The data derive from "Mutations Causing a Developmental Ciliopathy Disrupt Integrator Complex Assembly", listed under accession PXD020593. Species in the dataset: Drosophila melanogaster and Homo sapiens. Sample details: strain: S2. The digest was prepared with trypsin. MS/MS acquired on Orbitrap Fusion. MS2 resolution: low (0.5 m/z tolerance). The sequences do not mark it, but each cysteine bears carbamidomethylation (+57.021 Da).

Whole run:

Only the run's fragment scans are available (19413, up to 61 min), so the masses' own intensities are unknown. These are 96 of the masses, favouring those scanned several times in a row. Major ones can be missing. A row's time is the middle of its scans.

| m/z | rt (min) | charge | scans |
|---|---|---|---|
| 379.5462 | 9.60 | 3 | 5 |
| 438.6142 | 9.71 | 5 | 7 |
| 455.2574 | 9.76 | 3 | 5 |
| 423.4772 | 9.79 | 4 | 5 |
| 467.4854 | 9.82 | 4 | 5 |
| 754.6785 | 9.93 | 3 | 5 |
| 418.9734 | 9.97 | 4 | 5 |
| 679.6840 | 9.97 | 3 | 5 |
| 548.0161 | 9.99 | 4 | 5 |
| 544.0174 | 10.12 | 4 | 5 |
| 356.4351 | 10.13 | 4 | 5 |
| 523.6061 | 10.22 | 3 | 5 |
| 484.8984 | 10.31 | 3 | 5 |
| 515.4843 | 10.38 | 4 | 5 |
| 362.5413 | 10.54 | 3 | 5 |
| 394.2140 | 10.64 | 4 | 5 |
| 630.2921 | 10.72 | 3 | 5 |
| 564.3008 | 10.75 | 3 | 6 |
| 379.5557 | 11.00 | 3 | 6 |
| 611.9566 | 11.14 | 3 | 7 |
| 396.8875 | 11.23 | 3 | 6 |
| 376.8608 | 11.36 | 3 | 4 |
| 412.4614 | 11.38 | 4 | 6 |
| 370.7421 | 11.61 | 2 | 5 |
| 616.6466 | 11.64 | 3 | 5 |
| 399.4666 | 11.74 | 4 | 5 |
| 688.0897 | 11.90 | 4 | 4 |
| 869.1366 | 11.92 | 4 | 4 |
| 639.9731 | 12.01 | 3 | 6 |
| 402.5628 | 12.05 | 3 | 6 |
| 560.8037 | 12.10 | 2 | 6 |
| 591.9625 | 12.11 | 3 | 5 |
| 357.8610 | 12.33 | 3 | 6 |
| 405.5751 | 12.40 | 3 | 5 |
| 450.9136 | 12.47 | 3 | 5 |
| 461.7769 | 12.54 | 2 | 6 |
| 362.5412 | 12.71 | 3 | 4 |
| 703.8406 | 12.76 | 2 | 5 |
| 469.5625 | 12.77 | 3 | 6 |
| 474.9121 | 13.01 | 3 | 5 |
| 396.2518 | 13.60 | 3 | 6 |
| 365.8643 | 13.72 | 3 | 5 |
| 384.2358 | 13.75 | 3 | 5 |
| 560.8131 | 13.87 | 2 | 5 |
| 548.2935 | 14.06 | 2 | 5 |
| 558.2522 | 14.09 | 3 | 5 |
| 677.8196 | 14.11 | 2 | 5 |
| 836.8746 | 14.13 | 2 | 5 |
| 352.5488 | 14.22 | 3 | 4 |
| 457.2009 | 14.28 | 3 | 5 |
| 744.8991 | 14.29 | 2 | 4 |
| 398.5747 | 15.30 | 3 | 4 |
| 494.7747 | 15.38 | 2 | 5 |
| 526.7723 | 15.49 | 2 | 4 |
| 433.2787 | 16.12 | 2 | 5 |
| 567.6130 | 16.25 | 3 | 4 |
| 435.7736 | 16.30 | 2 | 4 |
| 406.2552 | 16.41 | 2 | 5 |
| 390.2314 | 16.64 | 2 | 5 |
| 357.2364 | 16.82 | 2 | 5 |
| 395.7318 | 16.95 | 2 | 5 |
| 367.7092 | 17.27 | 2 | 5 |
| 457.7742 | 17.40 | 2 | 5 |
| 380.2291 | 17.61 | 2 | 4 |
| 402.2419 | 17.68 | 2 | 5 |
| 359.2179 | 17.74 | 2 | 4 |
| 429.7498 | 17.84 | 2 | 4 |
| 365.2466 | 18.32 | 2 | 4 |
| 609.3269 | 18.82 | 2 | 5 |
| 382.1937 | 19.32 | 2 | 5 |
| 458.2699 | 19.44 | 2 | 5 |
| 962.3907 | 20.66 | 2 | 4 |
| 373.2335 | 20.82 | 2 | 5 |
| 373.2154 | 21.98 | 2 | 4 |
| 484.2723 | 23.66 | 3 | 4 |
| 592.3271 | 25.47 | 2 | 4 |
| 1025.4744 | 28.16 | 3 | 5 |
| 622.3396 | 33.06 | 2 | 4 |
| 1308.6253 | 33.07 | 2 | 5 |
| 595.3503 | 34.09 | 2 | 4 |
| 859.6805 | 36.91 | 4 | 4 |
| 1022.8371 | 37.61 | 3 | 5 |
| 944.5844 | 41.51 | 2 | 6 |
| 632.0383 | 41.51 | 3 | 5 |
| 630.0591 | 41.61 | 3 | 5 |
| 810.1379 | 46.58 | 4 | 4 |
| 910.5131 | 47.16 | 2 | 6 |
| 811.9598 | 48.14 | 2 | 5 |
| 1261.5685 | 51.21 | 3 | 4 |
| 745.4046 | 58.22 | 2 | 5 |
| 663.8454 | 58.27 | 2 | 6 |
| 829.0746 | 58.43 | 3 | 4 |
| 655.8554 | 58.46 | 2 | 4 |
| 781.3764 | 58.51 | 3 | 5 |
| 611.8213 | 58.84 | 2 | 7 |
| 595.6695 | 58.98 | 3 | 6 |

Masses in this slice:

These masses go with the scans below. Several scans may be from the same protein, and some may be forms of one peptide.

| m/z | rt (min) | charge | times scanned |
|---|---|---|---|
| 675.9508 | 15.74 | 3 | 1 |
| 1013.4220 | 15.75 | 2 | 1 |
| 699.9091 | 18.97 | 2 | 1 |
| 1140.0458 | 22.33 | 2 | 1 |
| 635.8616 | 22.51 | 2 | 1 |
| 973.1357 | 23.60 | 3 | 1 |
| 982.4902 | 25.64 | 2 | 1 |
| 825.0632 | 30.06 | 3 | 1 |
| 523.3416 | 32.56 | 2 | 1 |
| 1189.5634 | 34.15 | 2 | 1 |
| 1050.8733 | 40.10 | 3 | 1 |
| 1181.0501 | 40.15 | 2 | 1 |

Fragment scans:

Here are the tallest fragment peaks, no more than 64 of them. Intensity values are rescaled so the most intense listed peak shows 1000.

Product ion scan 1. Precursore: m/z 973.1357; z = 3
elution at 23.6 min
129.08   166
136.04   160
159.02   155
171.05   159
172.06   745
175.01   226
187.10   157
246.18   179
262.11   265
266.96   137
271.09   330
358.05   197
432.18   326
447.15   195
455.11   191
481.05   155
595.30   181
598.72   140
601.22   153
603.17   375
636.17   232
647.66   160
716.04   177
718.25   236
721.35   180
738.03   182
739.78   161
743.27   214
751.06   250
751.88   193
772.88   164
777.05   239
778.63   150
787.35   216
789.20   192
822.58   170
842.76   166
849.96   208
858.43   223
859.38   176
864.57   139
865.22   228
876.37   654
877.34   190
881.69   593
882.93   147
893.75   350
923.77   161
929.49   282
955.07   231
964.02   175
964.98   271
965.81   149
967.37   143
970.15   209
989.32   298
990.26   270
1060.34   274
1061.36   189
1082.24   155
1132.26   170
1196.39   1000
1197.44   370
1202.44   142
Interpreted peaks: 876.37 -> y9, 881.69 -> y20^2+, 603.17 -> y6, 893.75 -> b20^2+, 989.32 -> y10, 929.49 -> b21^2+, 1060.34 -> y11, 964.98 -> b22^2+, 262.11 -> y2, 718.25 -> y7, 175.01 -> y1, 858.43 -> b19^2+, 787.35 -> y18^2+ or b17^2+, 358.05 -> y3-18, 447.15 -> y4, 789.20 -> y8, 877.34 -> y9 iso1, 1061.36 -> y11 iso1, 171.05 -> b2, 601.22 -> b6, 967.37 -> parent-18^3+, 1202.44 -> y13 or y27^2+
Candidates, best first:
1. AVMDPSAKPDGSSTSAAAAAAALSADGVANSR [secure, 99%]

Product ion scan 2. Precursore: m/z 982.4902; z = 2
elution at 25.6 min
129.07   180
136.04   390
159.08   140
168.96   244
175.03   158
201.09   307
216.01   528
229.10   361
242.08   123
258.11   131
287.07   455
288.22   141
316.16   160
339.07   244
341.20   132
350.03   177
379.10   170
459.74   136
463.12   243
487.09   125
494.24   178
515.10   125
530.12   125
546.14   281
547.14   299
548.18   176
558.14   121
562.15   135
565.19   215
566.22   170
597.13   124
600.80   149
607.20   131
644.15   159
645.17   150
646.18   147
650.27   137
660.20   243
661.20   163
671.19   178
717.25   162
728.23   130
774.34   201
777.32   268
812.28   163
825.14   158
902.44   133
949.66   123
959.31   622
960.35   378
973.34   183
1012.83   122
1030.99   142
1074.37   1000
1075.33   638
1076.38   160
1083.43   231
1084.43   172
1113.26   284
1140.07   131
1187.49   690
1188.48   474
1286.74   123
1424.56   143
Interpreted peaks: 1074.37 -> y11, 1187.49 -> y12, 1075.33 -> y11 iso1, 959.31 -> y10, 216.01 -> b2, 1188.48 -> y12 iso1, 287.07 -> b3, 136.04 -> imm(Y), 960.35 -> y10 iso1, 547.14 -> b5-18, 546.14 -> y6, 777.32 -> b7, 660.20 -> b6-18, 565.19 -> b5, 774.34 -> y8, 973.34 -> parent-18^2+, 175.03 -> y1, 650.27 -> a6, 902.44 -> y9, 1286.74 -> y13
Candidates, best first:
1. SQAYDLVLN[Deamidated]GQEVGGGSIR [probable, 90%]

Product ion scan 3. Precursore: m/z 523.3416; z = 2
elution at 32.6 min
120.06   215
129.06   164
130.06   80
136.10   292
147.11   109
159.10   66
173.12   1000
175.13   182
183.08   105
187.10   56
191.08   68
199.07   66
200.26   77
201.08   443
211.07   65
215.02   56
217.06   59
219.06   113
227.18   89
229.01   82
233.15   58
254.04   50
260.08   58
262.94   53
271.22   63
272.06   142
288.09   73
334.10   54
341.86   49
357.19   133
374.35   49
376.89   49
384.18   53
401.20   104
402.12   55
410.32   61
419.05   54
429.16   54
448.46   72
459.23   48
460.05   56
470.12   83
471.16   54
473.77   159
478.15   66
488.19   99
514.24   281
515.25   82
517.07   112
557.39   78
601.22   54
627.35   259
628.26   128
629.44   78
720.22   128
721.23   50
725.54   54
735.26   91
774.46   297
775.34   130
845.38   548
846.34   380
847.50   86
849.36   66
Interpreted peaks: 173.12 -> a2, 845.38 -> y7, 201.08 -> b2, 846.34 -> y7 iso1, 774.46 -> y6, 627.35 -> y5 or b6-18, 120.06 -> imm(F), 175.13 -> y1, 272.06 -> b3, 775.34 -> y6 iso1, 183.08 -> b2-18, 401.20 -> y3, 288.09 -> y2, 419.05 -> b4, 384.18 -> y3-17, 254.04 -> b3-18
Candidates, best first:
1. SIAFIILIR [secure, 99%]

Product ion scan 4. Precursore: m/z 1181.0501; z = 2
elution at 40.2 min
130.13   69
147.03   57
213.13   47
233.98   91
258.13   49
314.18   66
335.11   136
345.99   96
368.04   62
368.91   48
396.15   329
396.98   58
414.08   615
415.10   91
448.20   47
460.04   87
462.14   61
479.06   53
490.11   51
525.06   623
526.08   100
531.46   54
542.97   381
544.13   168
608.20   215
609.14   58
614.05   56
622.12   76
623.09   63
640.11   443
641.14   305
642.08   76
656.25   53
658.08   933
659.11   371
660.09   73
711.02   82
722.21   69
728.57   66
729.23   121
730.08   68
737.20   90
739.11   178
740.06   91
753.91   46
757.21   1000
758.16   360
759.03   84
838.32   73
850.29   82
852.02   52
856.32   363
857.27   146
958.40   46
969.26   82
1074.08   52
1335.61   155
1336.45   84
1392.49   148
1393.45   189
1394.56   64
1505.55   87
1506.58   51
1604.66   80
Interpreted peaks: 757.21 -> b7, 658.08 -> b6, 525.06 -> b5-18, 414.08 -> b4, 640.11 -> b6-18, 542.97 -> b5, 659.11 -> b6 iso1, 856.32 -> b8, 758.16 -> b7 iso1, 396.15 -> b4-18, 608.20 -> y5, 739.11 -> b7-18, 544.13 -> b5 iso1, 1335.61 -> y11, 1392.49 -> y12, 857.27 -> b8 iso1, 335.11 -> y3, 729.23 -> a7, 233.98 -> y2, 740.06 -> b7-18 iso1, 415.10 -> b4 iso1, 737.20 -> y6, 1505.55 -> y13, 1336.45 -> y11 iso1, 969.26 -> b9, 850.29 -> y7, 1604.66 -> y14, 838.32 -> b8-18, 130.13 -> y1-17, 609.14 -> y5 iso1, 147.03 -> y1, 1506.58 -> y13 iso1, 448.20 -> y4
Candidates, best first:
1. [Gln->pyro-Glu]-QSNTEDVVLGPMQELECLTSK [secure, 99%]

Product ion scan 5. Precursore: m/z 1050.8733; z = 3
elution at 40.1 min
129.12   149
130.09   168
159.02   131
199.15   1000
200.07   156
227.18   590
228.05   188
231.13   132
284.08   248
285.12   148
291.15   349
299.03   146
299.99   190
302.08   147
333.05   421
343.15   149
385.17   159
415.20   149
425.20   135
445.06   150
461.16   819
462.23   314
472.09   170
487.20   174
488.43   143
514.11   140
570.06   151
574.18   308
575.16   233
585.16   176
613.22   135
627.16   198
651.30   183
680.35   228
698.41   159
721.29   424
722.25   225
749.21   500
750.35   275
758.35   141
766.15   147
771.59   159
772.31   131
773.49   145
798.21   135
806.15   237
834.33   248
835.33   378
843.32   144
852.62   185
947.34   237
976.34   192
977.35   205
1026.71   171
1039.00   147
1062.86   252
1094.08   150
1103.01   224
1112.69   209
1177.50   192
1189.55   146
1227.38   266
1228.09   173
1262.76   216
Interpreted peaks: 199.15 -> a2, 461.16 -> y5, 227.18 -> b2, 721.29 -> y7, 291.15 -> y3, 462.23 -> y5 iso1, 574.18 -> y6, 1227.38 -> y22^2+, 284.08 -> b3, 834.33 -> y8, 947.34 -> y9, 722.25 -> y7 iso1, 1103.01 -> y20-18^2+ or b20^2+, 1262.76 -> y23^2+, 627.16 -> b6, 698.41 -> b7, 385.17 -> a4, 231.13 -> y5^2+
Candidates, best first:
1. LLGEDVATEVADKFDLEENDLLFLGIGSK [probable, 90%]

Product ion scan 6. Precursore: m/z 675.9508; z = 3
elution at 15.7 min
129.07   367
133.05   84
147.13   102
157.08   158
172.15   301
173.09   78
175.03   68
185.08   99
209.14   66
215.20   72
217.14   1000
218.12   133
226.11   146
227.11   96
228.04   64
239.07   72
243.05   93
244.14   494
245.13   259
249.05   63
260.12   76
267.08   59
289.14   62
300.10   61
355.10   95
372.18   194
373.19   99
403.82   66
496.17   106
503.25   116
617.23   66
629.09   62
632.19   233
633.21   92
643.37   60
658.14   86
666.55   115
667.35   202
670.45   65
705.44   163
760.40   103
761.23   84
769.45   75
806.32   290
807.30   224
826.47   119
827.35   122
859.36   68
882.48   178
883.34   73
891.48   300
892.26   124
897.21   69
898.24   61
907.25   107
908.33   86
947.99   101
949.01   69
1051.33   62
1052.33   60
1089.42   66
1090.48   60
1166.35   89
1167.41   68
Interpreted peaks: 217.14 -> a2, 244.14 -> y2, 129.07 -> y1-18, 891.48 -> y14^2+, 372.18 -> y3, 882.48 -> y14-18^2+, 705.44 -> y11^2+, 226.11 -> y2-18, 503.25 -> y4, 760.40 -> y12-18^2+, 147.13 -> y1, 947.99 -> y15^2+, 769.45 -> y12^2+, 859.36 -> y7, 617.23 -> b5, 1089.42 -> y9, 1052.33 -> b8
Candidates, best first:
1. MIEDQCCDDNIEMKPK [secure, 99%]

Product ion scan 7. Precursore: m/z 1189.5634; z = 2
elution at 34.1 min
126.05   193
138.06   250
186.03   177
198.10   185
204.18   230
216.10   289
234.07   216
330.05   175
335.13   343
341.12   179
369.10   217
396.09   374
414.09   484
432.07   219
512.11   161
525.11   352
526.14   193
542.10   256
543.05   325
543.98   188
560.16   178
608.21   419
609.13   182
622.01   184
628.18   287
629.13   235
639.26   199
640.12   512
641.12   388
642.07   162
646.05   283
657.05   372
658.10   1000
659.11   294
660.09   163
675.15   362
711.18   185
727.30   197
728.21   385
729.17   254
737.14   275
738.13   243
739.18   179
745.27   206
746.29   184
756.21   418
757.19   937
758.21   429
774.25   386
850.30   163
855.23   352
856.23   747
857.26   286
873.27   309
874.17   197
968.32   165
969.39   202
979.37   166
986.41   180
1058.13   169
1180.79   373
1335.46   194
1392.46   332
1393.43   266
Relative to scan 4, this peptide measures about 17.03 Da heavier. The peaks in common include scan 4's y2, y3, y5, y6, y7, y11 and y12. Shifted by that mass: that scan's b5 to 560.16, b6 to 675.15, b7 to 774.25, b8 to 873.27, b9 to 986.41.
Interpreted peaks: 658.10 -> b6-17, 757.19 -> b7-17, 856.23 -> b8-17, 414.09 -> b4-17, 758.21 -> b7-17 iso1, 608.21 -> y5, 756.21 -> b7-18, 774.25 -> b7, 1180.79 -> parent-18^2+, 675.15 -> b6, 855.23 -> b8-18, 335.13 -> y3, 1392.46 -> y12, 543.05 -> b5-17, 873.27 -> b8, 659.11 -> b6-17 iso1, 216.10 -> b2, 857.26 -> b8-17 iso1, 737.14 -> y6, 1393.43 -> y12 iso1, 542.10 -> b5-18, 234.07 -> y2, 969.39 -> b9-17, 874.17 -> b8 iso1, 1335.46 -> y11, 198.10 -> b2-18, 609.13 -> y5 iso1, 986.41 -> b9, 560.16 -> b5, 330.05 -> b3, 979.37 -> y8, 968.32 -> b9-18, 850.30 -> y7
Candidates, best first:
1. QSNTEDVVLGPMQELECLTSK [secure, 99%]

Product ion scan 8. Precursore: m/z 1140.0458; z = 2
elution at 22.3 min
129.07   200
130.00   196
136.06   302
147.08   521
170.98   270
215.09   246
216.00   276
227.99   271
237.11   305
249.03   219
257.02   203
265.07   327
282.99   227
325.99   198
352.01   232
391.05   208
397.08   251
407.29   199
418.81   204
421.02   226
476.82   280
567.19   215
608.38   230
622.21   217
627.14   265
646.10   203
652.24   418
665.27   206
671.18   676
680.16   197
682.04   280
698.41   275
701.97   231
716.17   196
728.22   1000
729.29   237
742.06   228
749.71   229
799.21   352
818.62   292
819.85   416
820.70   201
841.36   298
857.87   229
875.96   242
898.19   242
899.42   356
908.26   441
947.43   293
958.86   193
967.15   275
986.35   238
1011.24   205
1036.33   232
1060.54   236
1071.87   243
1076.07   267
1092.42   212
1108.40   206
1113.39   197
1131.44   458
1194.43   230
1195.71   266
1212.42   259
Interpreted peaks: 728.22 -> y6, 671.18 -> y12^2+, 147.08 -> y1, 1131.44 -> parent-18^2+, 799.21 -> y14^2+, 265.07 -> b2, 237.11 -> a2, 136.06 -> imm(Y), 841.36 -> y7, 627.14 -> y5, 1212.42 -> y11, 729.29 -> y6 iso1, 352.01 -> b3, 665.27 -> b6-18, 129.07 -> y1-18
Candidates, best first:
1. TYSTMVQQQSNLGITSTEYK [secure, 99%]

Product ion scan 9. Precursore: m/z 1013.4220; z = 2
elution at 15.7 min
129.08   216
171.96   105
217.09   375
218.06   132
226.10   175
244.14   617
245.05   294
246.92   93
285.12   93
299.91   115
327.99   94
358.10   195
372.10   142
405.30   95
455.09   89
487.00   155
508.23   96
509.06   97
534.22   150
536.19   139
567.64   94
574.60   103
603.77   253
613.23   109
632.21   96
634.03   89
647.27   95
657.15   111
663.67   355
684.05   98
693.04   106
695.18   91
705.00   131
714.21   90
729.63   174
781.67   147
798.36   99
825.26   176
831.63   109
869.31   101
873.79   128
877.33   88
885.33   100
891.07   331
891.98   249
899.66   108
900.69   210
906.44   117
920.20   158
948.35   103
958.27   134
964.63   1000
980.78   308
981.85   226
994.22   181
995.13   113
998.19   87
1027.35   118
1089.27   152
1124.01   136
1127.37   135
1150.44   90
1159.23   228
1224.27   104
The same neutral mass as scan 6, at another charge and at about the same time. Recurring here: scan 6's y2, y3, y9 and y14^2+.
Interpreted peaks: 244.14 -> y2, 217.09 -> a2, 891.07 -> y14^2+, 129.08 -> y1-18, 226.10 -> y2-18, 920.20 -> b7-17, 1089.27 -> y9, 372.10 -> y3, 632.21 -> y5
Candidates, best first:
1. MIEDQCCDDNIEMKPK [probable, 90%]

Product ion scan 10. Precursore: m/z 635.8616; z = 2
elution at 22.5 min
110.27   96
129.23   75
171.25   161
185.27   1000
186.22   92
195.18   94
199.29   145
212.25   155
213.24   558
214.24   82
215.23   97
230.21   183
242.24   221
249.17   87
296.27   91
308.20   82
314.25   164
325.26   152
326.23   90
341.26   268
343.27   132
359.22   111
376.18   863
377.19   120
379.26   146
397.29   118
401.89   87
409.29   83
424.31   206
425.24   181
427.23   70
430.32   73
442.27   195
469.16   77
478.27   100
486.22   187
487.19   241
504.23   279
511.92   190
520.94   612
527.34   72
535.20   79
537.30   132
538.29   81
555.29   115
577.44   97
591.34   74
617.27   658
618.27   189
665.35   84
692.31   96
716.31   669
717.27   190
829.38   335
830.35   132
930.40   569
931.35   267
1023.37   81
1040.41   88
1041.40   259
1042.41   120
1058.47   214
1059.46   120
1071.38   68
Interpreted peaks: 185.27 -> a2, 376.18 -> y3, 716.31 -> y6, 617.27 -> y5, 520.94 -> y9-18^2+, 930.40 -> y8, 213.24 -> b2, 829.38 -> y7, 504.23 -> y4, 341.26 -> b3, 931.35 -> y8 iso1, 487.19 -> y4-17, 1058.47 -> y9, 424.31 -> b4-18, 442.27 -> b4, 717.27 -> y6 iso1, 618.27 -> y5 iso1, 486.22 -> y4-18, 537.30 -> b5-18, 830.35 -> y7 iso1, 1059.46 -> y9 iso1, 377.19 -> y3 iso1, 555.29 -> b5, 110.27 -> imm(H), 195.18 -> b2-18, 527.34 -> a5, 1071.38 -> b10-18
Candidates, best first:
1. VLQTLVIQHGY [secure, 99%]

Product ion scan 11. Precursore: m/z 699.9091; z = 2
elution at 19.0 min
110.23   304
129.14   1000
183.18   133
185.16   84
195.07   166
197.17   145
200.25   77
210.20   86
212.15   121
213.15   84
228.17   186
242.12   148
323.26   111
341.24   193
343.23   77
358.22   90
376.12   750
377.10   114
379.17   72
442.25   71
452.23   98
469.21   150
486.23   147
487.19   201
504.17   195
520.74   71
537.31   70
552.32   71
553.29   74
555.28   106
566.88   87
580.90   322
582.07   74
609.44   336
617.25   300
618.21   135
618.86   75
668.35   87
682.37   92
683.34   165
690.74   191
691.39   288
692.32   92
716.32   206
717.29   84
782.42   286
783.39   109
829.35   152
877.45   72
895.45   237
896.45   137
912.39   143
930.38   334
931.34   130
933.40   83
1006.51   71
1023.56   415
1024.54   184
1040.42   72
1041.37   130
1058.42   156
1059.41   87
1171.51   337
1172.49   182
Relative to scan 10, the neutral mass is about 128.10 Da heavier. The peaks in common include that scan's y3, y4, y5, y6, y7, y8 and y9. Moved by the same mass: that scan's b2 to 341.24 (b3 here), b3 to 469.21 (b4 here), b5 to 683.34 (b6 here).
Interpreted peaks: 376.12 -> y3, 1023.56 -> b9, 1171.51 -> y10, 609.44 -> b11^2+, 930.38 -> y8, 580.90 -> b10^2+, 617.25 -> y5, 782.42 -> b7, 895.45 -> b8, 716.32 -> y6, 487.19 -> y4-17, 504.17 -> y4, 341.24 -> b3, 690.74 -> parent-18^2+, 228.17 -> b2, 1024.54 -> b9 iso1, 1172.49 -> y10 iso1, 683.34 -> b6, 1058.42 -> y9, 829.35 -> y7, 469.21 -> b4, 912.39 -> y8-18, 896.45 -> b8 iso1, 618.21 -> y5 iso1, 931.34 -> y8 iso1, 377.10 -> y3 iso1, 783.39 -> b7 iso1, 452.23 -> b4-17, 1059.41 -> y9 iso1, 717.29 -> y6 iso1, 200.25 -> a2, 553.29 -> b5-17, 877.45 -> b8-18, 1040.42 -> y9-18, 552.32 -> b5-18, 520.74 -> y9-18^2+, 1006.51 -> b9-17
Candidates, best first:
1. KVLQTLVIQHGY [secure, 99%]

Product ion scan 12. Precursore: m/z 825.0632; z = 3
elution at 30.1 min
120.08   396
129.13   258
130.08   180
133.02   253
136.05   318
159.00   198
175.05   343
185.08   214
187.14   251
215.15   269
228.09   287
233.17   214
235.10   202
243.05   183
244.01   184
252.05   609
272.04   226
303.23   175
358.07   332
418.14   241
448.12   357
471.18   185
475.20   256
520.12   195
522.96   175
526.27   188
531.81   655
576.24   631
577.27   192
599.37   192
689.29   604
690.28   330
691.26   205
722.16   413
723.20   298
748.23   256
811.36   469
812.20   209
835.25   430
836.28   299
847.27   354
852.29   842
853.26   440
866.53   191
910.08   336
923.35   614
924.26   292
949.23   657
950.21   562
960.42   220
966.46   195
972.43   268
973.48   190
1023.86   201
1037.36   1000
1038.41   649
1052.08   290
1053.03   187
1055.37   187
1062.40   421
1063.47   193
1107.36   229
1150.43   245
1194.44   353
Interpreted peaks: 1037.36 -> y8, 852.29 -> y6, 949.23 -> b9 or b17^2+, 531.81 -> b10^2+, 1038.41 -> y8 iso1, 576.24 -> y4, 923.35 -> y7, 252.05 -> b2, 689.29 -> y5, 811.36 -> b15^2+, 853.26 -> y6 iso1, 835.25 -> b8, 1062.40 -> b10, 722.16 -> b7, 448.12 -> y3, 175.05 -> y1, 690.28 -> y5 iso1, 136.05 -> imm(Y), 836.28 -> b8 iso1, 924.26 -> y7 iso1, 475.20 -> b9^2+, 1150.43 -> y9 or b20^2+, 418.14 -> b8^2+, 520.12 -> b5, 1063.47 -> b10 iso1, 577.27 -> y4 iso1
Candidates, best first:
1. HNPGNSDINLCTLNAYIQCLR [secure, 99%]

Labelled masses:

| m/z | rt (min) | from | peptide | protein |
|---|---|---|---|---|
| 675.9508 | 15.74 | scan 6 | MIEDQCCDDNIEMKPK | Prosbeta7 |
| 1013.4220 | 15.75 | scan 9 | MIEDQCCDDNIEMKPK | Prosbeta7 |
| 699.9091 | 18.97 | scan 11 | KVLQTLVIQHGY | IntS1 |
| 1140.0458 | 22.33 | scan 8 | TYSTMVQQQSNLGITSTEYK | AspRS-m |
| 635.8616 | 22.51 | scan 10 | VLQTLVIQHGY | IntS1 |
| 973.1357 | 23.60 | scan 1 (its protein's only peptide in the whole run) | AVMDPSAKPDGSSTSAAAAAAALSADGVANSR | CG10417 (rests on one peptide) |
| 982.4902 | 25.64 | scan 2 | SQAYDLVLN[Deamidated]GQEVGGGSIR | AspRS-m |
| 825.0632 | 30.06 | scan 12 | HNPGNSDINLCTLNAYIQCLR | IntS1 |
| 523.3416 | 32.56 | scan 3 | SIAFIILIR | IntS1 |
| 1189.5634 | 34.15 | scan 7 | QSNTEDVVLGPMQELECLTSK | IntS1 |
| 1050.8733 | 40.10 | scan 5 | LLGEDVATEVADKFDLEENDLLFLGIGSK | AspRS-m |
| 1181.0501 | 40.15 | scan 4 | [Gln->pyro-Glu]-QSNTEDVVLGPMQELECLTSK | IntS1 |

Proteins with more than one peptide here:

- Scans 2, 5 and 8: 3 peptides of Aspartyl-tRNA synthetase, mitochondrial, isoform D (AspRS-m, M9PDL2). These scans cover residues 258-277, 824-852 and 932-950 of its 1139 residues.
- Scans 3, 4, 7, 10, 11 and 12: 5 peptides of Integrator complex subunit 1 (IntS1, Q9W1C5). These scans cover residues 1916-1936, 1961-1969, 1973-1993 and 2042-2053 of its 2053 residues.